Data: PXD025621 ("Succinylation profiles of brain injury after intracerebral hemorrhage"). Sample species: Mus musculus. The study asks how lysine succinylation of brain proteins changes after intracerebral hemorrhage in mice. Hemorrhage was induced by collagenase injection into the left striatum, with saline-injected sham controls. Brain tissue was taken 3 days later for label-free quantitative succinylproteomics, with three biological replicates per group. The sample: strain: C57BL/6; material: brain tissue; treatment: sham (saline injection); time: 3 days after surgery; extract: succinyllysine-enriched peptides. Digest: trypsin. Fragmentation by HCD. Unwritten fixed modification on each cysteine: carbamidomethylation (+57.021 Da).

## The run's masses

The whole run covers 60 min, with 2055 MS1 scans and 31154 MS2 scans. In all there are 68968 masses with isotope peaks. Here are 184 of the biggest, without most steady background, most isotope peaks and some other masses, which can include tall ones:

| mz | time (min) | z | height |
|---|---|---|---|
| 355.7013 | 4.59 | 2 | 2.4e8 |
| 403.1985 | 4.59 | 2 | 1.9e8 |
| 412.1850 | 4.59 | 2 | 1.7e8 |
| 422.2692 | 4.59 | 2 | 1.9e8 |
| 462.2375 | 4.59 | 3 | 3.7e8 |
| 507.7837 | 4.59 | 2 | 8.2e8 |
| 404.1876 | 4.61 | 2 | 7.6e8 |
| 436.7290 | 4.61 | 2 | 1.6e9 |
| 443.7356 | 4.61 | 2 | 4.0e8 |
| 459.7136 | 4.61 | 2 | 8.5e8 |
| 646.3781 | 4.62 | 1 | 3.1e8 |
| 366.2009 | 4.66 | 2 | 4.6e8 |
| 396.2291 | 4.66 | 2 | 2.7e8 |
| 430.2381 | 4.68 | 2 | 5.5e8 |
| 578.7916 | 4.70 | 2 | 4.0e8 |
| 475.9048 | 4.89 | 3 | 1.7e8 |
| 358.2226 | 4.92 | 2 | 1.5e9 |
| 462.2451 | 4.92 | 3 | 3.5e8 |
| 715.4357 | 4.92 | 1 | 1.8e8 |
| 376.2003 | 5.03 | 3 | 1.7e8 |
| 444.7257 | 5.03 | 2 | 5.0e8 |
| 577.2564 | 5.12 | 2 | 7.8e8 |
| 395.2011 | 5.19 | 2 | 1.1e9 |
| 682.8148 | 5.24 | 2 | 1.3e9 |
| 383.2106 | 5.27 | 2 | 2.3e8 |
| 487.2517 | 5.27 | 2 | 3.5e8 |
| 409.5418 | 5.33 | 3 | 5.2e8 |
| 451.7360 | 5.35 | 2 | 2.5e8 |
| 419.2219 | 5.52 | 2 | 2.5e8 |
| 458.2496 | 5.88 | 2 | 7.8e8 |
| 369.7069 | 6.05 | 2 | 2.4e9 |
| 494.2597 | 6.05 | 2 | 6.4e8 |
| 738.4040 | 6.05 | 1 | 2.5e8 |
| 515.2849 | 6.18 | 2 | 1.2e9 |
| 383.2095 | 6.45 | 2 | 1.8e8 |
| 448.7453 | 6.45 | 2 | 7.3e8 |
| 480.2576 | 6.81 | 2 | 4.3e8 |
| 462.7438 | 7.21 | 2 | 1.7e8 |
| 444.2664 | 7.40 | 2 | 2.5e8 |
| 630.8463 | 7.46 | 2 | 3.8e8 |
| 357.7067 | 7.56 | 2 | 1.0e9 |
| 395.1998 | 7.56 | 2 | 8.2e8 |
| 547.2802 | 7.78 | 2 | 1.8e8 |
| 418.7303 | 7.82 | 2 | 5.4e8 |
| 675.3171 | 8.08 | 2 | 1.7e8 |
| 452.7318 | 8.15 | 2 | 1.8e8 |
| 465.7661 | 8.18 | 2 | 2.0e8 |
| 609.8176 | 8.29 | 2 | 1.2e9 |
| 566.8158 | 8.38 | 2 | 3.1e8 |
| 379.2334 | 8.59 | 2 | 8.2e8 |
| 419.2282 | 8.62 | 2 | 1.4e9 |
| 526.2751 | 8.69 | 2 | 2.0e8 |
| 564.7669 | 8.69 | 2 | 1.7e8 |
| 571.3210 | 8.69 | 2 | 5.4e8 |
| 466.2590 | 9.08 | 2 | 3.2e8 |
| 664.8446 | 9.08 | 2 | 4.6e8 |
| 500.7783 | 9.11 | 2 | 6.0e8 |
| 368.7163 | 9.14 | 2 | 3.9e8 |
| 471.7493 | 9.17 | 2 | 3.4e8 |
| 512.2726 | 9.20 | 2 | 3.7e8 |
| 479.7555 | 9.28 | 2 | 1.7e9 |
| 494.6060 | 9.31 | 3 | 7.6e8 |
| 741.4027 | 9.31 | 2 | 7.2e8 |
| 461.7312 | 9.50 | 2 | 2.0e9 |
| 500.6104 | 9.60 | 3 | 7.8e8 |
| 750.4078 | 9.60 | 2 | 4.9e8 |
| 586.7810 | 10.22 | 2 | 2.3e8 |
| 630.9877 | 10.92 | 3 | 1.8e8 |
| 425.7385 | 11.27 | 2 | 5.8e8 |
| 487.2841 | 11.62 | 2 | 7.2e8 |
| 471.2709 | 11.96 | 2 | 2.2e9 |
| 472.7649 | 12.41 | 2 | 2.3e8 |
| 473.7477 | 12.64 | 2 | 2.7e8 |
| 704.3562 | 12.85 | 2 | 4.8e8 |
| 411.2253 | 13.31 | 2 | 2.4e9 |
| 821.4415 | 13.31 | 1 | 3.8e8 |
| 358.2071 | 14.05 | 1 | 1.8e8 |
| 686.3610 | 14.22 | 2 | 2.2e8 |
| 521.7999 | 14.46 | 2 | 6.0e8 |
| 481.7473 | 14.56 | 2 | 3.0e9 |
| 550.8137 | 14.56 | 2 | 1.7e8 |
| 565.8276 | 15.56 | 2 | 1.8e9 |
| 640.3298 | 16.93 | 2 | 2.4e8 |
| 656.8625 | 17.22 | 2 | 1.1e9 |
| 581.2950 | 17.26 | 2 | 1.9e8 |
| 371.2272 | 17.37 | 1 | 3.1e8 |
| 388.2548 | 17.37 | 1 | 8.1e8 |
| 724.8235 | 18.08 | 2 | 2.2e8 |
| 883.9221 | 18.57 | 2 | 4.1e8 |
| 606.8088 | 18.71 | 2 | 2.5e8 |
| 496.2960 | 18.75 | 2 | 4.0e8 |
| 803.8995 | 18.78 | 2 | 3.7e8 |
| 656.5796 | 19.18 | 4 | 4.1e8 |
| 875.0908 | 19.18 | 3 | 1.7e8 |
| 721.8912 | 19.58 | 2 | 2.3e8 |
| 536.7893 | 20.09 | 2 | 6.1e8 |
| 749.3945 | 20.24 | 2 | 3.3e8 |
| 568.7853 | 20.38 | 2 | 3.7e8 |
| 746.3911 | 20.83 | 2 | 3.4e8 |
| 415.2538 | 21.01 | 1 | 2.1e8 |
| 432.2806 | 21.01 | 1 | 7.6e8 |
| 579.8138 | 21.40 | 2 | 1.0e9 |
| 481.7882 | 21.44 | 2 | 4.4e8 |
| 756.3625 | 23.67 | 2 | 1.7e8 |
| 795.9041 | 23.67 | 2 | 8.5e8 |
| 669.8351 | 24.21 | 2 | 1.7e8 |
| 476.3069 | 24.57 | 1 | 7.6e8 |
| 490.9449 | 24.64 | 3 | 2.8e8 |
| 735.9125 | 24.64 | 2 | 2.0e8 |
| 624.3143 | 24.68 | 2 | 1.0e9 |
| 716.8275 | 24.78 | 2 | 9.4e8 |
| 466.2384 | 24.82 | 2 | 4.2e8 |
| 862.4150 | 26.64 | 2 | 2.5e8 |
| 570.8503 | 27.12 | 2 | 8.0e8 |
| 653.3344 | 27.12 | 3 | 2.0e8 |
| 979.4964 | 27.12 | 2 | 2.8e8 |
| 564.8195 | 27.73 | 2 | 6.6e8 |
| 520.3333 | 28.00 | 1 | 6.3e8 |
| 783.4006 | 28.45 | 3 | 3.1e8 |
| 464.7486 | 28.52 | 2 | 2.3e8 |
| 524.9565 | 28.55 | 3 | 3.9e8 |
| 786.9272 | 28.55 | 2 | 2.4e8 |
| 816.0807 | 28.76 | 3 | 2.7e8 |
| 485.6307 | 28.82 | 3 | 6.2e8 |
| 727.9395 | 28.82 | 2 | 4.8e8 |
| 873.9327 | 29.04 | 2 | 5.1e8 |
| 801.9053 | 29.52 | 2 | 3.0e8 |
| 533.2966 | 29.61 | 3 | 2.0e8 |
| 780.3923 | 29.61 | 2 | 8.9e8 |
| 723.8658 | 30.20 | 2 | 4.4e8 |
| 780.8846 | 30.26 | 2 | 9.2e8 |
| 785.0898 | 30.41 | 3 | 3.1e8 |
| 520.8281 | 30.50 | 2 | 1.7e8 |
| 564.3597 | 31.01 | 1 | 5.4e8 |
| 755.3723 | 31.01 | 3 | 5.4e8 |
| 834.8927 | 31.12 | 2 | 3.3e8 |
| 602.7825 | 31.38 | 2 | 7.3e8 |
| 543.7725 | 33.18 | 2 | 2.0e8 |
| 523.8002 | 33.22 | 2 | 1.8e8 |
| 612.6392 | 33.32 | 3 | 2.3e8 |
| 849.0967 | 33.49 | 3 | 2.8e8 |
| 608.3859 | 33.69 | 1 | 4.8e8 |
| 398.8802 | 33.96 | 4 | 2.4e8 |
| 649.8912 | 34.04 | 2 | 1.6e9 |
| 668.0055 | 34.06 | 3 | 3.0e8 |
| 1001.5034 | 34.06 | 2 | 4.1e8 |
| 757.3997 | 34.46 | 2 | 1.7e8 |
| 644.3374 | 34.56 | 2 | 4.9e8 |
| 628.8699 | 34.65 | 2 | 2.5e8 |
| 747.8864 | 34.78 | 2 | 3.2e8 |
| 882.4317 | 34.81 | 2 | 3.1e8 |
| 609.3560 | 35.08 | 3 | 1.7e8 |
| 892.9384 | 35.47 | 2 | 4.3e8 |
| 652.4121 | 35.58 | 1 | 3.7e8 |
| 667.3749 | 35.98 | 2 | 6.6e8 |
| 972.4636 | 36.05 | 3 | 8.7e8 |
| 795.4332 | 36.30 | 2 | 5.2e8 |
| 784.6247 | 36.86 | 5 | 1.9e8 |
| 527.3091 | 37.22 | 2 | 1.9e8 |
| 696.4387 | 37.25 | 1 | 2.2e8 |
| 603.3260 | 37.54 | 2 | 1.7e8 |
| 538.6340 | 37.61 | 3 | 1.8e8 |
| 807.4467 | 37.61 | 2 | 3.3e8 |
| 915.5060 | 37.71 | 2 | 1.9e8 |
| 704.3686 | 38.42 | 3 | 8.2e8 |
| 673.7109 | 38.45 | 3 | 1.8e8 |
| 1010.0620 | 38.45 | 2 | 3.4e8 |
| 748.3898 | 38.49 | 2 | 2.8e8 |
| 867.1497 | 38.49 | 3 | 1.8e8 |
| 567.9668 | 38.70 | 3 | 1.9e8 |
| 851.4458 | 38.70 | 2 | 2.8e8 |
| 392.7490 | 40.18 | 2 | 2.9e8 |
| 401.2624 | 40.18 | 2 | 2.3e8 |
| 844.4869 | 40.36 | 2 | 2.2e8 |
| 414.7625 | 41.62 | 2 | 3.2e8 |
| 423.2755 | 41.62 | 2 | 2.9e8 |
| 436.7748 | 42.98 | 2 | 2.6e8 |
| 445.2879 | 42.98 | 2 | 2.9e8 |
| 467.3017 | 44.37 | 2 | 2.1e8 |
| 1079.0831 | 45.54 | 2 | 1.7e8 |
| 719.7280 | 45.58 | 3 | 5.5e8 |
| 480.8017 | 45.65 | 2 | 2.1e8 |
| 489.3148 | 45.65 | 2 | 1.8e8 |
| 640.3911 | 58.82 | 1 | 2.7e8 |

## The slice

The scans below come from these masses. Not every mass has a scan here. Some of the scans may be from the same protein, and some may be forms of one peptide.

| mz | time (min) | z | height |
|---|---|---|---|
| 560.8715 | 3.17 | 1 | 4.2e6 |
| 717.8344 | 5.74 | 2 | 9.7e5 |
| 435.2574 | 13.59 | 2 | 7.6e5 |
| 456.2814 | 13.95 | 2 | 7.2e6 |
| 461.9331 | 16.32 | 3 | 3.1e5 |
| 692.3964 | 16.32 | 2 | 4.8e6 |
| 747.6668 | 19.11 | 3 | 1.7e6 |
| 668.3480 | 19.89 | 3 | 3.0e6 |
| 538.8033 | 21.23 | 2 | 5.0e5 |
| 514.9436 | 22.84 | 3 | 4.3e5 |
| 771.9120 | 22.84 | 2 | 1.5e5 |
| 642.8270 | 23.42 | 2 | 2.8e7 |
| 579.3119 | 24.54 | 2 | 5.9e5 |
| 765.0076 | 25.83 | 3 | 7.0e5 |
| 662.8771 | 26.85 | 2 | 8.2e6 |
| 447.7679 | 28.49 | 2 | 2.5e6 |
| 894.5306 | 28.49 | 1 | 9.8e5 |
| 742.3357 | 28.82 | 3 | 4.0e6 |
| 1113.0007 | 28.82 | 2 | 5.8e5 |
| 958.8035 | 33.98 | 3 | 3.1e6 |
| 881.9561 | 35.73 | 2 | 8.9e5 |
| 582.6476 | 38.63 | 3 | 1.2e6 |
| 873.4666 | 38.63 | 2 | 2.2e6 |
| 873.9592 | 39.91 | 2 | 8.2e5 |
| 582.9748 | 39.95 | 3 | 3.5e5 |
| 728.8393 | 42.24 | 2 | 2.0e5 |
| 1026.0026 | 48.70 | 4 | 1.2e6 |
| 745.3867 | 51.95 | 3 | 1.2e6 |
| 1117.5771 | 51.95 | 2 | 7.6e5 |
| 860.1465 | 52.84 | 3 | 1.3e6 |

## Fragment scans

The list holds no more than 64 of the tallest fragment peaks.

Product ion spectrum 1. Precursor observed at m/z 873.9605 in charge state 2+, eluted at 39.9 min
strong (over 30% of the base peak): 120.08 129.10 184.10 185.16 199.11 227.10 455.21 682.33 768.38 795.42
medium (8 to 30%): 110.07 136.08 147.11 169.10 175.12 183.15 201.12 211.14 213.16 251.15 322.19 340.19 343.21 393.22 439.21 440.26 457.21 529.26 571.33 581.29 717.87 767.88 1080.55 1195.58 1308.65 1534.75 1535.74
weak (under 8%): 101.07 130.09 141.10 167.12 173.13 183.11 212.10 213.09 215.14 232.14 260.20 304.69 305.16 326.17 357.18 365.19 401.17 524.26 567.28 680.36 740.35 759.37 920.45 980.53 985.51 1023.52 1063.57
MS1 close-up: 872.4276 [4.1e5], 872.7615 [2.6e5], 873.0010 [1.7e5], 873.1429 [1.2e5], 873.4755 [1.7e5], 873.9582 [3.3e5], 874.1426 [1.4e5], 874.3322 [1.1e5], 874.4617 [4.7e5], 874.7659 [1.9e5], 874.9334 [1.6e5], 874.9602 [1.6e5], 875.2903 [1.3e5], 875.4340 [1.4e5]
Peak assignments: imm(F) = 120.08 | y1 = 175.12 | a2 = 185.16 | b2 = 213.16 | y2-17 = 305.16 | y2 = 322.19 | int. IPE = 340.19 | y3 = 393.22 | int. N(+0.98)GK(+100.02) = 401.17 | int. PELN(+0.98) = 455.21 | y4 = 524.26 | y5 = 581.29 | y6 = 682.33 | int. PELN(+0.98)GK(+100.02) = 740.35 | y13-17^2 = 759.37 | y13^2 = 767.88 | y13^2 13C = 768.38 | y7 = 795.42 | y8 = 1023.52 | y9 = 1080.55 | y10 = 1195.58 | y11 = 1308.65 | y13 = 1534.75
Plausible peptides:
- VIPELN(+0.98)GK(+100.02)LTGMAFR (highly likely)
From: Glyceraldehyde-3-phosphate dehydrogenase (Gapdh, P16858)

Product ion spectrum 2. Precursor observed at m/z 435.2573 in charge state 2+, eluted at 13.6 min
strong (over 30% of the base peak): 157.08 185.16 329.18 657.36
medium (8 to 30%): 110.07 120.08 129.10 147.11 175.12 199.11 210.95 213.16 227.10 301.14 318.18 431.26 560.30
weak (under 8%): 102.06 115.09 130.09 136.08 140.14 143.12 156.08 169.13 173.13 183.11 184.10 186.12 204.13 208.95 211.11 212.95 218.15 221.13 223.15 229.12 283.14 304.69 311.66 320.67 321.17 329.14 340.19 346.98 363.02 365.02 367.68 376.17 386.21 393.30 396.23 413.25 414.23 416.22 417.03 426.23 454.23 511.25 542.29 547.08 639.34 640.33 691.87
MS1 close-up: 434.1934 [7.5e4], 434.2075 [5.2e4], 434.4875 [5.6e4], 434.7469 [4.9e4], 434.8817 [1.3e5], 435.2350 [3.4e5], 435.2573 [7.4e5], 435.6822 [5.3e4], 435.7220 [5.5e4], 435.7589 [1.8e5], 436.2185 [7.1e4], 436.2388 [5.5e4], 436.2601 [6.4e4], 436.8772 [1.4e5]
Compared with scan 1, the neutral mass is about 877.41 Da lighter. Shared peaks include scan 1's b2. Shifted by that mass, divided by the ion's charge: that scan's y10 to 318.18 (y3 here), y13 to 657.36 (y6 here), y13^2 to 329.18 (y6^2 here).
Peak assignments: imm(E) = 102.06 | y1-18 = 129.10 | y1-17 = 130.09 | y1 = 147.11 | a2 = 185.16 | y2-18 = 186.12 | int. PE-28 = 199.11 | y2 = 204.13 | b2 = 213.16 | int. PE = 227.10 | y3 = 318.18 | y6-17^2 = 320.67 | y6^2 = 329.18 | int. IPE = 340.19 | y4-18 = 413.25 | y4-17 = 414.23 | y4 = 431.26 | int. PELN = 454.23 | int. PELNG = 511.25 | y5 = 560.30 | y6-18 = 639.34 | y6-17 = 640.33 | y6 = 657.36
Plausible peptides:
- VIPELNGK (almost certain)
From: Glyceraldehyde-3-phosphate dehydrogenase (Gapdh, P16858)

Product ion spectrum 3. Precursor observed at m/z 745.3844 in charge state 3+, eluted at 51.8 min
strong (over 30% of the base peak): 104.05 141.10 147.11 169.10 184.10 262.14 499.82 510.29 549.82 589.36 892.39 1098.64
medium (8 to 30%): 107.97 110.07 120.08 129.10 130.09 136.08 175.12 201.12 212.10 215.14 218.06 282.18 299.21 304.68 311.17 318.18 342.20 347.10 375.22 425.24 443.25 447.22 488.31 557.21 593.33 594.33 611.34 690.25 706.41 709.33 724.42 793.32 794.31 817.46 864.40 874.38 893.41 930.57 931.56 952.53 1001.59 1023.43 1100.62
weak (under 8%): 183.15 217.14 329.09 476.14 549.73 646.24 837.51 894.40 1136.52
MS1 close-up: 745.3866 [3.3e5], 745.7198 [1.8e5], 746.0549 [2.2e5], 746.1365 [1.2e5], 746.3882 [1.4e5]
Peak assignments: imm(M) = 104.05 | imm(F) = 120.08 | y1-18 = 129.10 | y1-17 = 130.09 | int. PA-28 = 141.10 | y1 = 147.11 | int. PA = 169.10 | int. TI = 215.14 | int. GC = 218.06 | y2 = 262.14 | int. IPA = 282.18 | b3 = 318.18 | int. EGC-18 = 329.09 | int. LK(+100.02) = 342.20 | int. EGC = 347.10 | y3 = 375.22 | int. LK(+100.02)T-18 = 425.24 | int. LK(+100.02)T = 443.25 | b4 = 447.22 | int. EGCE = 476.14 | y4 = 488.31 | int. PALK(+100.02) = 510.29 | y9^2 = 549.82 | y5 = 589.36 | int. PALK(+100.02)T = 611.34 | int. PALK(+100.02)TI = 724.42 | b7 = 793.32 | y6 = 817.46 | a8 = 864.40 | b8-18 = 874.38 | b8 = 892.39 | y8 = 1001.59 | b9 = 1023.43 | y9 = 1098.64 | b10 = 1136.52
Plausible peptides:
- FGLEGCEVMIPALK(+100.02)TIIDK (almost certain)
From: 2-oxoglutarate dehydrogenase-like, mitochondrial (Ogdhl, E9Q7L0)

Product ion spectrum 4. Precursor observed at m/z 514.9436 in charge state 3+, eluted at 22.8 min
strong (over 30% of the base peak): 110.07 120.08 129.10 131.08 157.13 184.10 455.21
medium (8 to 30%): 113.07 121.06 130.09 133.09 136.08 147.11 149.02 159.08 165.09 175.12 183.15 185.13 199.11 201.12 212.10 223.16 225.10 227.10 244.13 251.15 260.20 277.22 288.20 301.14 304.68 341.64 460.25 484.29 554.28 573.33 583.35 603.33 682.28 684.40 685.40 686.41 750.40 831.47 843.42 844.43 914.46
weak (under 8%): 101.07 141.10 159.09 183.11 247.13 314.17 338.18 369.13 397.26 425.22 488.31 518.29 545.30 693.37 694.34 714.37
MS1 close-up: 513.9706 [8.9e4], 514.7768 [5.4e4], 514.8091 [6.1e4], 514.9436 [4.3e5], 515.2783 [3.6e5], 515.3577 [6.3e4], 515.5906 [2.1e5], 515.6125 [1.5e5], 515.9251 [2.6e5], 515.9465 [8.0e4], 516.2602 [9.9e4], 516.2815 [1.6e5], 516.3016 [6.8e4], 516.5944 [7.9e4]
Peak assignments: imm(H) = 110.07 | imm(F) = 120.08 | y1-18 = 129.10 | y1-17 = 130.09 | a2 = 131.08 | y1 = 147.11 | b2 = 159.08 | y2 = 260.20 | int. SHI = 338.18 | y3 = 397.26 | int. TVSH = 425.22 | int. PEK(+100.02) = 455.21 | y4 = 484.29 | int. PEK(+100.02)V = 554.28 | y5 = 583.35 | y6 = 684.40 | b6-18 = 694.34 | y7 = 831.47
Plausible peptides:
- GTPEK(+100.02)VFTVSHIK (almost certain)
From: Synaptic vesicle glycoprotein 2B (Sv2b, Q8BG39)

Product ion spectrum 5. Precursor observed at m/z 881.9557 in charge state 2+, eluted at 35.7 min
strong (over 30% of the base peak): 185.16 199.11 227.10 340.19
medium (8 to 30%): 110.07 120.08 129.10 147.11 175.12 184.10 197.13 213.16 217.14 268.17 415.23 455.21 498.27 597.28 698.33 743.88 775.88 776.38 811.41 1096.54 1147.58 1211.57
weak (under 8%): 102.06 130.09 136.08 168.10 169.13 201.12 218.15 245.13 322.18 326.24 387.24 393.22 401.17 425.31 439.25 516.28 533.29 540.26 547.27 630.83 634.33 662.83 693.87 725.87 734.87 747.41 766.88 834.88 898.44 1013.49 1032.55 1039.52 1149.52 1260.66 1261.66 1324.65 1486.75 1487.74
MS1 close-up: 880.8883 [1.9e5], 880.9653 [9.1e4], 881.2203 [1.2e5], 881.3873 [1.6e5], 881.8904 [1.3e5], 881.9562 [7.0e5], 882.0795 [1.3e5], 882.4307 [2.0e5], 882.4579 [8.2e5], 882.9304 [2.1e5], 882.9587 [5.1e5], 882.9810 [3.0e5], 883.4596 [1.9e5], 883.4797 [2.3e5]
Compared with scan 1, this peptide measures about 15.99 Da heavier. The peaks in common include that scan's b2, y1, y2 and y3. Moved by the same mass: scan 1's y5 to 597.28, y6 to 698.33, y7 to 811.41, y8 to 1039.52, y9 to 1096.54.
Peak assignments: imm(E) = 102.06 | imm(F) = 120.08 | y1 = 175.12 | a2 = 185.16 | b2 = 213.16 | y2 = 322.18 | int. IPE = 340.19 | y3 = 393.22 | int. N(+0.98)GK(+100.02) = 401.17 | b4 = 439.25 | int. PELN(+0.98) = 455.21 | y5-64 = 533.29 | y4 = 540.26 | y5 = 597.28 | y11-64^2 = 630.83 | y6-64 = 634.33 | y11^2 = 662.83 | y6 = 698.33 | y13-64^2 = 743.88 | y7-64 = 747.41 | y13-18^2 = 766.88 | y13^2 = 775.88 | y13^2 13C = 776.38 | y7 = 811.41 | y9-64 = 1032.55 | y8 = 1039.52 | y9 = 1096.54 | y10-64 = 1147.58 | y10 = 1211.57 | y11-64 = 1260.66 | y11-64 13C = 1261.66 | y11 = 1324.65 | y13-64 = 1486.75
Plausible peptides:
- VIPELN(+0.98)GK(+100.02)LTGM(+15.99)AFR (highly likely)
From: Glyceraldehyde-3-phosphate dehydrogenase (Gapdh, P16858)

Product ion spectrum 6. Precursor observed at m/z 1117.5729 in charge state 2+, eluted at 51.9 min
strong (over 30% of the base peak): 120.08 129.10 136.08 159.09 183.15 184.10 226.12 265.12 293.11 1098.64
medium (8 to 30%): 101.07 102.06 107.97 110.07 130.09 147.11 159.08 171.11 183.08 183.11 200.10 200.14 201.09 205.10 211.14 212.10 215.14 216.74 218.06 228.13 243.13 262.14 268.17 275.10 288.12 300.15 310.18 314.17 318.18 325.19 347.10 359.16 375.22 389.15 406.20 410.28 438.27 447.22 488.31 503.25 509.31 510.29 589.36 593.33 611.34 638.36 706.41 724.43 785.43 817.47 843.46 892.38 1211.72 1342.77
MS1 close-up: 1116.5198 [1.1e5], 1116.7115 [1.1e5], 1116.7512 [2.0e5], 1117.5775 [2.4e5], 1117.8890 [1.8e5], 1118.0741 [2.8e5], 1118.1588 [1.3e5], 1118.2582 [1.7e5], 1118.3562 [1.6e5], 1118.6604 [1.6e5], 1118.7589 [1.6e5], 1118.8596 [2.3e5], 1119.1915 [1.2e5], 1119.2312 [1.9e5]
The same neutral mass as scan 3, at another charge and at about the same time. The peaks in common include scan 3's b8, y1, y2, y3, y4, y5, y6 and y9.
Peak assignments: imm(E) = 102.06 | imm(F) = 120.08 | y1-18 = 129.10 | y1-17 = 130.09 | y1 = 147.11 | b2 = 205.10 | y2 = 262.14 | int. GLE = 300.15 | b3 = 318.18 | int. EGC = 347.10 | y3 = 375.22 | b4 = 447.22 | y4 = 488.31 | int. PALK(+100.02) = 510.29 | y5 = 589.36 | int. PALK(+100.02)T = 611.34 | int. PALK(+100.02)TI = 724.43 | y6 = 817.47 | b8 = 892.38 | y9 = 1098.64 | y10 = 1211.72 | y11 = 1342.77
Plausible peptides:
- FGLEGCEVMIPALK(+100.02)TIIDK (almost certain)
From: 2-oxoglutarate dehydrogenase-like, mitochondrial (Ogdhl, E9Q7L0)

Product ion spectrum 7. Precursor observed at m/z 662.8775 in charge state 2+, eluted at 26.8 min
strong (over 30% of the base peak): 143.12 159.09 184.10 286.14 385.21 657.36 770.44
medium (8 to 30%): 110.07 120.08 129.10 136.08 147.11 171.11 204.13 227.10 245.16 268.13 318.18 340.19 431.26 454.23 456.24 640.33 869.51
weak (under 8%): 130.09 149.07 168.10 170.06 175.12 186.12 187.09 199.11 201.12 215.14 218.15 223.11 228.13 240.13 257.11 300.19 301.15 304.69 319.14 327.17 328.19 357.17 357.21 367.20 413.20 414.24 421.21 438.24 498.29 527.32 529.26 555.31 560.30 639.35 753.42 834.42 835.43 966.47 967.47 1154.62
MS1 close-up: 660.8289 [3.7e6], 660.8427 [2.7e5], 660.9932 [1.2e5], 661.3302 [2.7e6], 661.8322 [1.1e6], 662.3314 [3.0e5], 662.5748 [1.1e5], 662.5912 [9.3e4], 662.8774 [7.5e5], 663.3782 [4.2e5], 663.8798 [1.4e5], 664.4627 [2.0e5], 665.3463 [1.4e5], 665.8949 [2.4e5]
Compared with scan 2, the neutral mass is about 455.24 Da heavier. Recurring here: that scan's y1, y2, y3, y4, y5 and y6.
Peak assignments: y1-18 = 129.10 | y1-17 = 130.09 | a2 = 143.12 | y1 = 147.11 | b2 = 171.11 | y2-18 = 186.12 | int. PE-28 = 199.11 | y2 = 204.13 | int. PE = 227.10 | b3 = 228.13 | int. GK(+100.02) = 286.14 | int. K(+100.02)V-28 = 300.19 | y3-17 = 301.15 | y3 = 318.18 | int. K(+100.02)V = 328.19 | int. IPE = 340.19 | int. VGK(+100.02) = 385.21 | y4-17 = 414.24 | y4 = 431.26 | b4-18 = 438.24 | int. PELN = 454.23 | b4 = 456.24 | int. GK(+100.02)VI = 498.29 | a5 = 527.32 | b5 = 555.31 | y5 = 560.30 | y6-18 = 639.35 | y6-17 = 640.33 | y6 = 657.36 | y7-17 = 753.42 | y7 = 770.44 | y8 = 869.51
Plausible peptides:
- AVGK(+100.02)VIPELNGK (almost certain)
From: Glyceraldehyde-3-phosphate dehydrogenase (Gapdh, P16858)

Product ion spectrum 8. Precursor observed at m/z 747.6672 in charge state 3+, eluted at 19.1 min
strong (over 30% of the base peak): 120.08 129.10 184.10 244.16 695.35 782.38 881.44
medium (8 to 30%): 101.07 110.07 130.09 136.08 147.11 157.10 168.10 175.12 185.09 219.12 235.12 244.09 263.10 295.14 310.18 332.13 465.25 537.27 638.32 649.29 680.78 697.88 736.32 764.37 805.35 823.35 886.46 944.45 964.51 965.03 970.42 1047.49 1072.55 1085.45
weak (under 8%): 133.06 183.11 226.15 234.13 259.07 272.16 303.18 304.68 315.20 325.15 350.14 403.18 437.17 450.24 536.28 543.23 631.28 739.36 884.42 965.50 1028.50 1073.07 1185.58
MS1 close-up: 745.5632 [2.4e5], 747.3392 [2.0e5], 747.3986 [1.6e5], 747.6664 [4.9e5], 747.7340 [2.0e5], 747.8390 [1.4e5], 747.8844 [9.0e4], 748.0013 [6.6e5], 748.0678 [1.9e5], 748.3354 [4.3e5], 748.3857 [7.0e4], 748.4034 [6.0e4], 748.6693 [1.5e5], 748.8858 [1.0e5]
Peak assignments: imm(Q) = 101.07 | imm(H) = 110.07 | imm(F) = 120.08 | y1 = 175.12 | b2 = 235.12 | int. DQ = 244.09 | int. FD = 263.10 | y2 = 303.18 | b5^2 = 325.15 | b3-18 = 332.13 | b4-18 = 403.18 | int. SSFD = 437.17 | y3 = 450.24 | y4 = 537.27 | b9^2 = 543.23 | b5-18 = 631.28 | y5 = 638.32 | b5 = 649.29 | b11^2 = 680.78 | y6 = 695.35 | b6 = 736.32 | y7-18 = 764.37 | y7 = 782.38 | b7-18 = 805.35 | b7 = 823.35 | y8 = 881.44 | b8 = 970.42 | b9 = 1085.45
Plausible peptides:
- HPDAK(+100.02)SSFDQM(+15.99)VSGTSFQR (almost certain)
From: 2-oxoglutarate dehydrogenase-like, mitochondrial (Ogdhl, E9Q7L0)

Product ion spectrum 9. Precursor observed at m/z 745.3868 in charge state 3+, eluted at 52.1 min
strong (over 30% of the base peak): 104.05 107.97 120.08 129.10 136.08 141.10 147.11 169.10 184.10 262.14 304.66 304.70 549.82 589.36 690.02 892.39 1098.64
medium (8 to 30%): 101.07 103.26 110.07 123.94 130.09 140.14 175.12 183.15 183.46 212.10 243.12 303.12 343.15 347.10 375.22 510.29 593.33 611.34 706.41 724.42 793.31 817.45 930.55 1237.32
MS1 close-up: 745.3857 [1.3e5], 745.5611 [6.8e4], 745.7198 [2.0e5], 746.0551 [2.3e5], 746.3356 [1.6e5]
The same precursor as scan 3 and at about the same time. Shared peaks include that scan's b8, y1, y2, y3, y5, y6, y9 and y9^2.
Peak assignments: imm(M) = 104.05 | imm(F) = 120.08 | y1-18 = 129.10 | y1-17 = 130.09 | int. PA-28 = 141.10 | y1 = 147.11 | int. PA = 169.10 | y2 = 262.14 | int. EGC = 347.10 | y3 = 375.22 | int. PALK(+100.02) = 510.29 | y9^2 = 549.82 | y5 = 589.36 | int. PALK(+100.02)T = 611.34 | int. PALK(+100.02)TI = 724.42 | b7 = 793.31 | y6 = 817.45 | b8 = 892.39 | y7 = 930.55 | y9 = 1098.64
Plausible peptides:
- FGLEGCEVMIPALK(+100.02)TIIDK (almost certain)
From: 2-oxoglutarate dehydrogenase-like, mitochondrial (Ogdhl, E9Q7L0)

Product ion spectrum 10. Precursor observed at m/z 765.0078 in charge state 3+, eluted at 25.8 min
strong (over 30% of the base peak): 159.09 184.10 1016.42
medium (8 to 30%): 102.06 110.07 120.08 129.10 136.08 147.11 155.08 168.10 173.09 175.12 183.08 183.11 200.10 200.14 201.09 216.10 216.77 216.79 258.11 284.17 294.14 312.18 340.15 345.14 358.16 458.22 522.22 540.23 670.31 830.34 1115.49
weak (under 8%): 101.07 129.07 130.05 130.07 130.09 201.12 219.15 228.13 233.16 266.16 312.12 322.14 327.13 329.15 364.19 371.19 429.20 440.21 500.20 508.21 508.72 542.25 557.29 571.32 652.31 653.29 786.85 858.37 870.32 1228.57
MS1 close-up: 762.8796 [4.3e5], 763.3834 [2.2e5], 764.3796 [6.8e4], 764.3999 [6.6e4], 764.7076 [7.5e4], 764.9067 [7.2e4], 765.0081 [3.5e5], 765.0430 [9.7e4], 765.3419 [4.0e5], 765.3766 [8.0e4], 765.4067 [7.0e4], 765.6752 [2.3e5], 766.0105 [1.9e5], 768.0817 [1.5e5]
Peak assignments: imm(Q) = 101.07 | a1 = 102.06 | imm(H) = 110.07 | int. GA = 129.07 | y1-18 = 129.10 | y1-17 = 130.09 | imm(Y) = 136.08 | y1 = 147.11 | imm(W) = 159.09 | a2 = 173.09 | b2-18 = 183.08 | b2 = 201.09 | int. SGA = 216.10 | int. QE = 258.11 | y2-18 = 266.16 | y2 = 284.17 | b3-18 = 312.12 | int. EK(+100.02)-18 = 340.15 | int. SGAE = 345.14 | int. EK(+100.02) = 358.16 | int. GAEL = 371.19 | int. AEK(+100.02) = 429.20 | y7-17^2 = 500.20 | y7^2 = 508.72 | b4-18 = 540.23 | y4 = 542.25 | y5-18 = 652.31 | y5-17 = 653.29 | y5 = 670.31 | y13^2 = 786.85 | y6 = 830.34 | y7 = 1016.42 | y8 = 1115.49 | y9 = 1228.57
Plausible peptides:
- EAEK(+100.02)YSGAELVWCQEEHK (almost certain)
From: 2-oxoglutarate dehydrogenase-like, mitochondrial (Ogdhl, E9Q7L0)

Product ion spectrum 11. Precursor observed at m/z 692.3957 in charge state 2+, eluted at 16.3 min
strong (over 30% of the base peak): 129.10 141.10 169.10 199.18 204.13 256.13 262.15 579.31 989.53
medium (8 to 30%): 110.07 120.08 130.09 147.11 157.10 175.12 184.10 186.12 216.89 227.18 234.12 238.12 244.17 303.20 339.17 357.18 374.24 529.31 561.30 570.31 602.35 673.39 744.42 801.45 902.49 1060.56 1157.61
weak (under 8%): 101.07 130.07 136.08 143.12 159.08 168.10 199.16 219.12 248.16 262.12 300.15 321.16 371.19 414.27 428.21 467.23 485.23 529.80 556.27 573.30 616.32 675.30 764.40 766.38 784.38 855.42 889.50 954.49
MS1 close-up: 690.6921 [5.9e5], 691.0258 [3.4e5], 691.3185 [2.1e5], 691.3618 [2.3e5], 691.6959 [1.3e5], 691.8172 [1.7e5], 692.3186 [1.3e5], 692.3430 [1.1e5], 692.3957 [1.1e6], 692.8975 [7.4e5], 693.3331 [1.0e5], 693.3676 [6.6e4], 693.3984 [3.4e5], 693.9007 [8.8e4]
Peak assignments: y1-18 = 129.10 | y1-17 = 130.09 | int. PA-28 = 141.10 | y1 = 147.11 | int. VG = 157.10 | int. AS = 159.08 | int. PA = 169.10 | y2-18 = 186.12 | a2 = 199.18 | y2 = 204.13 | b2 = 227.18 | int. PAS-18 = 238.12 | int. PAS = 256.13 | int. AK(+100.02) = 300.15 | y3 = 303.20 | int. PAST = 357.18 | int. AAK(+100.02) = 371.19 | y4 = 374.24 | int. GAAK(+100.02) = 428.21 | int. PASTGA = 485.23 | y12-18^2 = 570.31 | y12^2 = 579.31 | y5 = 602.35 | y6 = 673.39 | y7 = 744.42 | y8 = 801.45 | y9 = 902.49 | y10 = 989.53 | y11 = 1060.56 | y12 = 1157.61
Plausible peptides:
- IIPASTGAAK(+100.02)AVGK (highly likely)
From: Glyceraldehyde-3-phosphate dehydrogenase (Gapdh, P16858)

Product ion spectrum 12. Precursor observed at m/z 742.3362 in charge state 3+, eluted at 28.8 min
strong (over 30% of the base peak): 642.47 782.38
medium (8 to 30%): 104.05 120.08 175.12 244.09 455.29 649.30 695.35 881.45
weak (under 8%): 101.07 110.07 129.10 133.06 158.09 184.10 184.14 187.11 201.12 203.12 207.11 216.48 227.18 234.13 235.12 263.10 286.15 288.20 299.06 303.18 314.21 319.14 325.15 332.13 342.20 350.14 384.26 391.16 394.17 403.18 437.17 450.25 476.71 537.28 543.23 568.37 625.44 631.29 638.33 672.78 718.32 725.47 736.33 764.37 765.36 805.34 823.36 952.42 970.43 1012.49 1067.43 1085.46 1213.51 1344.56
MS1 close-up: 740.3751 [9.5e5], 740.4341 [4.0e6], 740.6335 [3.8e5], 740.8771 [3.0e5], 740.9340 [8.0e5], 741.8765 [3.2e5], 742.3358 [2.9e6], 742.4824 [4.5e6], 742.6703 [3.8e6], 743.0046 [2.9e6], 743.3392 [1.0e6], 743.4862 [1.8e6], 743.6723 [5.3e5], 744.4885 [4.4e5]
Compared with scan 8, the neutral mass is about 15.99 Da lighter. The peaks in common include that scan's y1, y2, y3, y4, y5, y6, y7 and y8. Moved by the same mass, divided by the ion's charge: scan 8's b11^2 to 672.78.
Peak assignments: imm(Q) = 101.07 | imm(M) = 104.05 | imm(H) = 110.07 | imm(F) = 120.08 | y1-17 = 158.09 | y1 = 175.12 | int. VS = 187.11 | int. DQ = 244.09 | int. FD = 263.10 | y2-17 = 286.15 | y2 = 303.18 | b5^2 = 325.15 | b3-18 = 332.13 | int. SFD = 350.14 | int. FDQ = 391.16 | b4-18 = 403.18 | int. SSFD = 437.17 | y3 = 450.25 | b8-18^2 = 476.71 | y4 = 537.28 | b9^2 = 543.23 | b5-18 = 631.29 | y5 = 638.33 | b5 = 649.30 | b11^2 = 672.78 | y6 = 695.35 | b6-18 = 718.32 | b6 = 736.33 | y7-18 = 764.37 | y7-17 = 765.36 | y7 = 782.38 | b7-18 = 805.34 | b7 = 823.36 | y8 = 881.45 | b8-18 = 952.42 | b8 = 970.43 | y9 = 1012.49 | b9 = 1085.46 | b10 = 1213.51 | b11 = 1344.56
Plausible peptides:
- HPDAK(+100.02)SSFDQMVSGTSFQR (almost certain)
From: 2-oxoglutarate dehydrogenase-like, mitochondrial (Ogdhl, E9Q7L0)

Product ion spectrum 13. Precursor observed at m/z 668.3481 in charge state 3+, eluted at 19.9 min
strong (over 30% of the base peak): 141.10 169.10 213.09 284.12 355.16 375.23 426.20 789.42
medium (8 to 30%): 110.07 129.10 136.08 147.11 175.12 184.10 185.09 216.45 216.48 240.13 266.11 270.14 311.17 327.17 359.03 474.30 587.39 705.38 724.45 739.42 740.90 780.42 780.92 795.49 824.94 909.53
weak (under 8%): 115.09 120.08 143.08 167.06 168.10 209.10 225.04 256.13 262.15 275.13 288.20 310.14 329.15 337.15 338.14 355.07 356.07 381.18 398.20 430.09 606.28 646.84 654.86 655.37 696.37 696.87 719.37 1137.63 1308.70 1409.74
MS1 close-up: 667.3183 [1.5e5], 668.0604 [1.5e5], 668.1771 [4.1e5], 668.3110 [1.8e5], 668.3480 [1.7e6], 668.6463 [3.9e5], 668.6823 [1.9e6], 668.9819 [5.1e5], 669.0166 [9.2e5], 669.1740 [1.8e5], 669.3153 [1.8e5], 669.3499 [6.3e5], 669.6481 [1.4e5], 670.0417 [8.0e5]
Peak assignments: imm(H) = 110.07 | int. AA-28 = 115.09 | int. PA-28 = 141.10 | int. AA = 143.08 | int. PA = 169.10 | y1 = 175.12 | a2 = 185.09 | int. AH = 209.10 | b2 = 213.09 | int. PAA = 240.13 | a3 = 256.13 | b3-18 = 266.11 | int. PAT = 270.14 | b3 = 284.12 | y2 = 288.20 | int. PAAA = 311.17 | a4 = 327.17 | b4-18 = 337.15 | b4 = 355.16 | y3 = 375.23 | a5 = 398.20 | b5 = 426.20 | y4 = 474.30 | y5 = 587.39 | y11^2 = 654.86 | y12-18^2 = 696.37 | y12-17^2 = 696.87 | y12^2 = 705.38 | y6 = 724.45 | y13^2 = 740.90 | y14-18^2 = 780.42 | y14-17^2 = 780.92 | y14^2 = 789.42 | y7 = 795.49 | y15^2 = 824.94 | y8 = 909.53 | y9 = 1137.63 | y11 = 1308.70 | y12 = 1409.74
Plausible peptides:
- DPAAAPATGNK(+100.02)NAHLVSLR (almost certain)
From: 2-oxoglutarate dehydrogenase-like, mitochondrial (Ogdhl, E9Q7L0)

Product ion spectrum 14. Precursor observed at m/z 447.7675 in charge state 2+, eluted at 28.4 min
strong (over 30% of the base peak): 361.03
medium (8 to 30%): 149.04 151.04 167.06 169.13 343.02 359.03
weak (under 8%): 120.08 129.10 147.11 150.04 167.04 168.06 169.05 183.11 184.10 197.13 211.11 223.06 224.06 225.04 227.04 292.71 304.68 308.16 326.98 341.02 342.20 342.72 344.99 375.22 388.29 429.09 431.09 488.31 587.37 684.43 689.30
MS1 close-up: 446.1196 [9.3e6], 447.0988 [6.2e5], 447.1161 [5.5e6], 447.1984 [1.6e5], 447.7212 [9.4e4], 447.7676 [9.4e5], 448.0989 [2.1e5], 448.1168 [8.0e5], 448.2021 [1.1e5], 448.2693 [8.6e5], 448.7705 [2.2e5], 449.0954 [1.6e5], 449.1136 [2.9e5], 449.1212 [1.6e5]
Peak assignments: y1-18 = 129.10 | y1 = 147.11 | a2 = 183.11 | b2 = 211.11 | b3 = 308.16 | y5^2 = 342.72 | y2 = 375.22 | y3 = 488.31 | y4 = 587.37 | y5 = 684.43
Plausible peptides:
- (-17.03)-QVPVLK(+100.02)K (highly likely)
From: 2-oxoglutarate dehydrogenase-like, mitochondrial (Ogdhl, E9Q7L0)

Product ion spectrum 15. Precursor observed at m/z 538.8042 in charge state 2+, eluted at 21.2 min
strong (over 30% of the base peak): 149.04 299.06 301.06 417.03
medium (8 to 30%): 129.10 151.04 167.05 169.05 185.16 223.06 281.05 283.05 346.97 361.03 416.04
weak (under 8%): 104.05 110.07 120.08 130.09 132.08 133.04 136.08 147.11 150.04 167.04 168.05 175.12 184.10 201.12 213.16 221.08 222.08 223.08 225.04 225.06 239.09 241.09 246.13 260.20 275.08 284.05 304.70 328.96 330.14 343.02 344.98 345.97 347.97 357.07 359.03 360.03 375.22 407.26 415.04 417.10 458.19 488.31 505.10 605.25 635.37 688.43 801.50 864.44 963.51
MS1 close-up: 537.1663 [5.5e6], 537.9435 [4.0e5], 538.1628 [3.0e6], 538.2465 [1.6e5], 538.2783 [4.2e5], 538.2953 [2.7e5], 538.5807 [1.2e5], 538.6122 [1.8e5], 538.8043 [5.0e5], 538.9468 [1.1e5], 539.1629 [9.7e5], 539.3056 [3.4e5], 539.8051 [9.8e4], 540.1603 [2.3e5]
Peak assignments: imm(F) = 120.08 | y1-18 = 129.10 | y1-17 = 130.09 | y1 = 147.11 | a2 = 185.16 | b2 = 213.16 | y2 = 260.20 | y3 = 407.26 | y4 = 635.37 | y6 = 864.44 | y7 = 963.51
Plausible peptides:
- LVNDK(+100.02)FIK (highly likely)
From: Synaptic vesicle glycoprotein 2B (Sv2b, Q8BG39)

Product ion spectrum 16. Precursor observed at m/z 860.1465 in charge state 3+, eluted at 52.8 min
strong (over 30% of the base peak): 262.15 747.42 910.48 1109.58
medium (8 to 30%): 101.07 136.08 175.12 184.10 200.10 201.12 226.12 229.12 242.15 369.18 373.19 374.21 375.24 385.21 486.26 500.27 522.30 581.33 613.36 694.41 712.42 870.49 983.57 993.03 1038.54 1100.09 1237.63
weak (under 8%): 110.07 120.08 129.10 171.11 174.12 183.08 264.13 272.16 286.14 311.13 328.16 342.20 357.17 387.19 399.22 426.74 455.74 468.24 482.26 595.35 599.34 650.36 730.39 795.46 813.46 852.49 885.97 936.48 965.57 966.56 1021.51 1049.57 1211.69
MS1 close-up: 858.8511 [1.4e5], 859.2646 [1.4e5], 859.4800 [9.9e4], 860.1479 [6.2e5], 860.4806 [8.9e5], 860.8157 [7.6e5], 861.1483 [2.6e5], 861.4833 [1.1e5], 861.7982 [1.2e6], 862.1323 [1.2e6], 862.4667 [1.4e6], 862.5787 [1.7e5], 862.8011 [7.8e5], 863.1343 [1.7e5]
Peak assignments: no assignments
Plausible peptides: no confident match

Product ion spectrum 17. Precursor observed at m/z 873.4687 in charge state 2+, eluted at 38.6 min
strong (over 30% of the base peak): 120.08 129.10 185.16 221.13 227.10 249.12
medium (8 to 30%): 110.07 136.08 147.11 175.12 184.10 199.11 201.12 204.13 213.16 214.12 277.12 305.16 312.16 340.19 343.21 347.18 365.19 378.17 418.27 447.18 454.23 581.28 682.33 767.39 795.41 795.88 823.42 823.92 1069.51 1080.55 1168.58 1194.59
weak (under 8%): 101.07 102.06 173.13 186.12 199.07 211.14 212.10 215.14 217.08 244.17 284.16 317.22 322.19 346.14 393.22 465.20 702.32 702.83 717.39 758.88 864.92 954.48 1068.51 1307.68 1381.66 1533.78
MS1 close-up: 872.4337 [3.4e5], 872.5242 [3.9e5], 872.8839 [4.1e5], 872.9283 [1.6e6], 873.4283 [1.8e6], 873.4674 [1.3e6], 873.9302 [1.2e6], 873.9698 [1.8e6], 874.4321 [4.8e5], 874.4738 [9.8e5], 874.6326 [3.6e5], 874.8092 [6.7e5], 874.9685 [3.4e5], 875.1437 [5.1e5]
Against scan 1, this peptide measures about 0.98 Da lighter. Shared peaks include that scan's b2, y1, y2, y3, y5, y6, y7 and y9. Moved by the same mass, divided by the ion's charge: that scan's y10 to 1194.59, y11 to 1307.68, y13 to 1533.78, y13^2 to 767.39.
Peak assignments: imm(E) = 102.06 | imm(F) = 120.08 | y1 = 175.12 | a2 = 185.16 | b2 = 213.16 | y2-17 = 305.16 | y2 = 322.19 | int. IPE = 340.19 | y3 = 393.22 | int. PELN = 454.23 | y5 = 581.28 | y6 = 682.33 | y13-17^2 = 758.88 | y13^2 = 767.39 | y7 = 795.41 | y14^2 = 823.92 | y9 = 1080.55 | y10 = 1194.59 | y11 = 1307.68 | y13 = 1533.78
Plausible peptides:
- VIPELNGK(+100.02)LTGMAFR (almost certain)
From: Glyceraldehyde-3-phosphate dehydrogenase (Gapdh, P16858)

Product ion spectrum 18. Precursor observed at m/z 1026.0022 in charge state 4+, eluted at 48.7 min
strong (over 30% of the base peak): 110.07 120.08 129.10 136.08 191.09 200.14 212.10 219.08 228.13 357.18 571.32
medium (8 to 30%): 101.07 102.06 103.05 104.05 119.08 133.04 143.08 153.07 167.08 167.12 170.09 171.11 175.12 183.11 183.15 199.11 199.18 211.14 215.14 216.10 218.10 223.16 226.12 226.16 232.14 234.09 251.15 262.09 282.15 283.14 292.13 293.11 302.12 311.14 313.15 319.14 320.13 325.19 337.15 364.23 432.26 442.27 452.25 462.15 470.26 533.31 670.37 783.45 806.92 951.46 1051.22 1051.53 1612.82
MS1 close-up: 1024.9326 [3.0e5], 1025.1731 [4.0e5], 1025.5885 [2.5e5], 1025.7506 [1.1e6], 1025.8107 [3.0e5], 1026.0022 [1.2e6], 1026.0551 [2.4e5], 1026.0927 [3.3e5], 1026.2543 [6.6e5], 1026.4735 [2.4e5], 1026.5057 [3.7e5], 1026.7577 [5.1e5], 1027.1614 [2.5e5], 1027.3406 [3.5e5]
Peak assignments: imm(E) = 102.06 | imm(M) = 104.05 | imm(H) = 110.07 | imm(F) = 120.08 | imm(C(cam)) = 133.04 | y1 = 175.12 | a2 = 191.09 | b2 = 219.08 | a3 = 292.13 | b3-18 = 302.12 | b3 = 320.13 | int. PTTG = 357.18 | y4 = 432.26 | b4-18 = 462.15 | int. PTTGI = 470.26 | y5 = 533.31 | y6 = 670.37 | y7 = 783.45 | y13^2 = 806.92 | y13 = 1612.82
Plausible peptides:
- SMTCPTTGIPEEMLTHIGSVASSVPLEDFK(+100.02)IHTGLSR via the M+2 peak (about even)
From: 2-oxoglutarate dehydrogenase-like, mitochondrial (Ogdhl, E9Q7L0), if the peptide is right

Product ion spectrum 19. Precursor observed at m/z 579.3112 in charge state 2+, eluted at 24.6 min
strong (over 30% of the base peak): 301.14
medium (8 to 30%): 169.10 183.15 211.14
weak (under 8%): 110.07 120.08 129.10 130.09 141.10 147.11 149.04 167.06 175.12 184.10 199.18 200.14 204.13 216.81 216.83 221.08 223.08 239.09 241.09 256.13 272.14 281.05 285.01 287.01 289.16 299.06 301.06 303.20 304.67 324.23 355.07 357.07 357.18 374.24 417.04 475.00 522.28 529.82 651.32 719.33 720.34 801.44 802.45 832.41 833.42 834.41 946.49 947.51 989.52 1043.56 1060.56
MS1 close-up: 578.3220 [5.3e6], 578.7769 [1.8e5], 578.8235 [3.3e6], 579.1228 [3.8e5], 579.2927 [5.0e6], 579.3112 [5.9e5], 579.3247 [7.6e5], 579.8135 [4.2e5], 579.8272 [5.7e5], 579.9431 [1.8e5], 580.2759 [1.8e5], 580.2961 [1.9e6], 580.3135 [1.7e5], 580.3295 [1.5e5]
Compared with scan 11, the neutral mass is about 226.17 Da lighter. Shared peaks include that scan's y1, y2, y3, y4, y8, y10 and y11.
Peak assignments: y1-18 = 129.10 | y1-17 = 130.09 | a2 = 141.10 | y1 = 147.11 | b2 = 169.10 | y2 = 204.13 | b3 = 256.13 | y3 = 303.20 | b4 = 357.18 | y4 = 374.24 | y8 = 801.44 | y10 = 989.52 | y11 = 1060.56
Plausible peptides:
- PASTGAAK(+100.02)AVGK (more likely than not)
From: Glyceraldehyde-3-phosphate dehydrogenase (Gapdh, P16858), if the peptide is right

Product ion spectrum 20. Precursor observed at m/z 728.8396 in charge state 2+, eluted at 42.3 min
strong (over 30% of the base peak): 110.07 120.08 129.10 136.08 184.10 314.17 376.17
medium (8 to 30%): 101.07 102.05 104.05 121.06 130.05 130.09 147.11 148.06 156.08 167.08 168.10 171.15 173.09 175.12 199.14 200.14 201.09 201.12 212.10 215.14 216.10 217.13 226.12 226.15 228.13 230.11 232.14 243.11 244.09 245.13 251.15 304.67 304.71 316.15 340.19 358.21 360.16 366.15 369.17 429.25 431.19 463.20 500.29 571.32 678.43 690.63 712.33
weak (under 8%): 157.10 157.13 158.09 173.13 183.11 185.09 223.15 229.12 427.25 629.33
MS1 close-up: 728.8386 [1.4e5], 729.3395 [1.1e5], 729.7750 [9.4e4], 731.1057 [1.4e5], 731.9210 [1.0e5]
Peak assignments: imm(E) = 102.05 | imm(M) = 104.05 | y1-18 = 130.05 | imm(Y) = 136.08 | y1 = 148.06 | a2 = 171.15 | b2 = 199.14 | b3 = 314.17 | y2 = 376.17 | b4 = 427.25 | y3 = 463.20 | b6 = 629.33
Plausible peptides:
- VVDLMAYMASK(+100.02)E (almost certain)
From: Glyceraldehyde-3-phosphate dehydrogenase (Gapdh, P16858)

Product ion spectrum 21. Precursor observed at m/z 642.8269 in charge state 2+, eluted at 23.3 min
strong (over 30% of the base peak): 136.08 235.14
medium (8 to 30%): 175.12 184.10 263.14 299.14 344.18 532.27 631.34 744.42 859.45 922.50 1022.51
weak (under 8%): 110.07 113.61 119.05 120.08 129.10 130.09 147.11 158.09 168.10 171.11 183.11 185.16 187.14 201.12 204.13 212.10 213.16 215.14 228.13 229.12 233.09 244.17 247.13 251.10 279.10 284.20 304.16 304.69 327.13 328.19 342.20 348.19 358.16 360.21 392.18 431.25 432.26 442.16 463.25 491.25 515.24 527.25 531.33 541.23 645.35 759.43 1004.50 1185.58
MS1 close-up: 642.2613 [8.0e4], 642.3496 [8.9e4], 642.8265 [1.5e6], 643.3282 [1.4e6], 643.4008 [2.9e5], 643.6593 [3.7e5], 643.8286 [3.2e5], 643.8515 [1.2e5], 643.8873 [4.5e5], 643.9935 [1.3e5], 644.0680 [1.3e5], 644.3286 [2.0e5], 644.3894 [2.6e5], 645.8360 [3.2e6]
Peak assignments: imm(Y) = 136.08 | y1-17 = 158.09 | y1 = 175.12 | int. LV-28 = 185.16 | int. DL-28 = 201.12 | int. LV = 213.16 | int. DL = 229.12 | a2 = 235.14 | int. YD-28 = 251.10 | b2 = 263.14 | int. YD = 279.10 | int. YY-28 = 299.14 | y2 = 304.16 | int. YY = 327.13 | int. VK(+100.02) = 328.19 | int. K(+100.02)E = 358.16 | int. YDL = 392.18 | int. YYD = 442.16 | b7^2 = 491.25 | y3-17 = 515.24 | y3 = 532.27 | b4 = 541.23 | y4 = 631.34 | y5 = 744.42 | y6 = 859.45 | y7-18 = 1004.50 | y7 = 1022.51 | y8 = 1185.58
Plausible peptides:
- VYYDLVK(+100.02)ER (almost certain)
From: 2-oxoglutarate dehydrogenase-like, mitochondrial (Ogdhl, E9Q7L0)

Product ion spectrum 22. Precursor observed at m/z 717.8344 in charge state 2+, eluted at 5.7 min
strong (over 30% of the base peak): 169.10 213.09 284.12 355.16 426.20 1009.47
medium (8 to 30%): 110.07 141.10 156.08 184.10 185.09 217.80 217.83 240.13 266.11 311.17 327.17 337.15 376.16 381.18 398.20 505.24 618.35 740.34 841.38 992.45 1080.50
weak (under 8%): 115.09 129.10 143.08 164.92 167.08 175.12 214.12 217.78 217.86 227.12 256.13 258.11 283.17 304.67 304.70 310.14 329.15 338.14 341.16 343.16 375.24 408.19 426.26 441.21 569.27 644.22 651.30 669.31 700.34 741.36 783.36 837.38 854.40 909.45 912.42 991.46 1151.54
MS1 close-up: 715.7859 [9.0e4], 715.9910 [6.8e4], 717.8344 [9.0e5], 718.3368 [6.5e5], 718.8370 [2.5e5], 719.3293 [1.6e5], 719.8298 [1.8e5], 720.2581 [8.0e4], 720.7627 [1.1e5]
Compared with scan 13, the neutral mass is about 568.37 Da lighter. Shared peaks include that scan's b2, b3, b4 and b5. Moved by the same mass: scan 13's y6 to 156.08 (y1 here), y7 to 227.12 (y2 here), y8 to 341.16 (y3 here), y9 to 569.27 (y4 here), y11 to 740.34 (y6 here).
Peak assignments: imm(H) = 110.07 | int. AA-28 = 115.09 | int. PA-28 = 141.10 | int. AA = 143.08 | y1 = 156.08 | int. PA = 169.10 | a2 = 185.09 | b2 = 213.09 | int. AAA = 214.12 | y2 = 227.12 | int. PAA = 240.13 | a3 = 256.13 | b3-18 = 266.11 | b3 = 284.12 | int. PAAA = 311.17 | a4 = 327.17 | b4-18 = 337.15 | y3 = 341.16 | int. NK(+100.02) = 343.16 | b4 = 355.16 | a5 = 398.20 | b5-18 = 408.19 | b5 = 426.20 | int. PATGN = 441.21 | y9^2 = 505.24 | y4 = 569.27 | y6 = 740.34 | y7 = 841.38 | y8 = 912.42 | y9-18 = 991.46 | y9-17 = 992.45 | y9 = 1009.47 | y10 = 1080.50 | y11 = 1151.54
Plausible peptides:
- DPAAAPATGNK(+100.02)NAH (highly likely)
From: 2-oxoglutarate dehydrogenase-like, mitochondrial (Ogdhl, E9Q7L0)

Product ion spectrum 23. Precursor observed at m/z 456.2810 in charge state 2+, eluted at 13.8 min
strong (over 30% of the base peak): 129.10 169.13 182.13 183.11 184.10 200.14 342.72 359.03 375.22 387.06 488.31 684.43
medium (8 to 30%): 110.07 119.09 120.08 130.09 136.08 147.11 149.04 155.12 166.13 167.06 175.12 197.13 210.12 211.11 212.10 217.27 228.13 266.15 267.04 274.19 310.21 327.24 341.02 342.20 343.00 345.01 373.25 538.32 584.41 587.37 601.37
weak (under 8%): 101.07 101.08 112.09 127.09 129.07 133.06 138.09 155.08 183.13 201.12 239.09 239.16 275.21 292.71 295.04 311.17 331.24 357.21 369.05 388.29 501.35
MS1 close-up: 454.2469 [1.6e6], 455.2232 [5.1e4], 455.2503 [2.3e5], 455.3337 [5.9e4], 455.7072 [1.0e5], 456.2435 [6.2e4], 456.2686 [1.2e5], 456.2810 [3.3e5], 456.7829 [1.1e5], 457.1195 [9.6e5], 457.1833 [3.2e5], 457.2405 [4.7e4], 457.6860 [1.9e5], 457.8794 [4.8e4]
Against scan 14, the neutral mass is about 17.03 Da heavier. Shared peaks include scan 14's y1, y2, y3, y4, y5 and y5^2. Shifted by that mass: scan 14's b2 to 228.13.
Peak assignments: a1 = 101.07 | y1-18 = 129.10 | y1-17 = 130.09 | y1 = 147.11 | a2 = 200.14 | b2-18 = 210.12 | b2-17 = 211.11 | b2 = 228.13 | int. PVL = 310.21 | y5^2 = 342.72 | y2-18 = 357.21 | y2 = 375.22 | y3 = 488.31 | int. PVLK(+100.02) = 538.32 | y4 = 587.37 | y5 = 684.43
Plausible peptides:
- QVPVLK(+100.02)K (almost certain)
From: 2-oxoglutarate dehydrogenase-like, mitochondrial (Ogdhl, E9Q7L0)

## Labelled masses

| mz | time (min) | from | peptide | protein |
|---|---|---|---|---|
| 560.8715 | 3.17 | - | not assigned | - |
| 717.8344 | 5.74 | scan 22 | DPAAAPATGNK(+100.02)NAH | Ogdhl |
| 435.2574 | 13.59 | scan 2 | VIPELNGK | Gapdh |
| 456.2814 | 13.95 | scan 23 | QVPVLK(+100.02)K | Ogdhl |
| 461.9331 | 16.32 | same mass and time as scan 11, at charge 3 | IIPASTGAAK(+100.02)AVGK | Gapdh |
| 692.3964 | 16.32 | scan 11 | IIPASTGAAK(+100.02)AVGK | Gapdh |
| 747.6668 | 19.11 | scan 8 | HPDAK(+100.02)SSFDQM(+15.99)VSGTSFQR | Ogdhl |
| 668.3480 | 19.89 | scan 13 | DPAAAPATGNK(+100.02)NAHLVSLR | Ogdhl |
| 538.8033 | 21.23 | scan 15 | LVNDK(+100.02)FIK | Sv2b |
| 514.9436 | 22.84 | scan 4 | GTPEK(+100.02)VFTVSHIK | Sv2b |
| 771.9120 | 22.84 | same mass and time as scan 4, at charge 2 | GTPEK(+100.02)VFTVSHIK | Sv2b |
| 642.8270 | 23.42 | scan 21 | VYYDLVK(+100.02)ER | Ogdhl |
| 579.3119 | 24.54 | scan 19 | PASTGAAK(+100.02)AVGK (uncertain) | Gapdh, if the peptide is right |
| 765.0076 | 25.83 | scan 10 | EAEK(+100.02)YSGAELVWCQEEHK | Ogdhl |
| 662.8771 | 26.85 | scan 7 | AVGK(+100.02)VIPELNGK | Gapdh |
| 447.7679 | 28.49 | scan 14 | (-17.03)-QVPVLK(+100.02)K | Ogdhl |
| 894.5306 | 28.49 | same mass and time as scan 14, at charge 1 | (-17.03)-QVPVLK(+100.02)K | Ogdhl |
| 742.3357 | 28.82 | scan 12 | HPDAK(+100.02)SSFDQMVSGTSFQR | Ogdhl |
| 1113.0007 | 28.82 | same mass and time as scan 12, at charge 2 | HPDAK(+100.02)SSFDQMVSGTSFQR | Ogdhl |
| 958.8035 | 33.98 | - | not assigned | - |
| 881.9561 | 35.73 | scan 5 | VIPELN(+0.98)GK(+100.02)LTGM(+15.99)AFR | Gapdh |
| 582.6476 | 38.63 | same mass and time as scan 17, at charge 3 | VIPELNGK(+100.02)LTGMAFR | Gapdh |
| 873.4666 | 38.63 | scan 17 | VIPELNGK(+100.02)LTGMAFR | Gapdh |
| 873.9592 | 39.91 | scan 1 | VIPELN(+0.98)GK(+100.02)LTGMAFR | Gapdh |
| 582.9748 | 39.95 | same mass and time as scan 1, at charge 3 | VIPELN(+0.98)GK(+100.02)LTGMAFR | Gapdh |
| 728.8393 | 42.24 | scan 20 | VVDLMAYMASK(+100.02)E | Gapdh |
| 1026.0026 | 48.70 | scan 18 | SMTCPTTGIPEEMLTHIGSVASSVPLEDFK(+100.02)IHTGLSR via the M+2 peak (only a guess) | Ogdhl, if the peptide is right |
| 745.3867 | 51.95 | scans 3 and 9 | FGLEGCEVMIPALK(+100.02)TIIDK | Ogdhl |
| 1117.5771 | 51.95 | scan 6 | FGLEGCEVMIPALK(+100.02)TIIDK | Ogdhl |
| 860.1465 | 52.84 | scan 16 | not assigned | - |

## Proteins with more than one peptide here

- Scans 1, 2, 5, 7, 11, 17 and 20: 5 peptides of Glyceraldehyde-3-phosphate dehydrogenase (Gapdh, P16858). These scans cover residues 204-232 and 322-333 of its 333 residues. Scan 19 may belong here too.
- Scans 3, 6, 8, 9, 10, 12, 13, 14, 21, 22 and 23: 7 peptides of 2-oxoglutarate dehydrogenase-like, mitochondrial (Ogdhl, E9Q7L0). These scans cover residues 284-302, 539-545, 870-888, 913-921, 949-966 and 994-1012 of its 1029 residues. Scan 18 may belong here too.
- Scans 4 and 15: 2 peptides of Synaptic vesicle glycoprotein 2B (Sv2b, Q8BG39). These scans cover residues 329-341 and 454-461 of its 683 residues.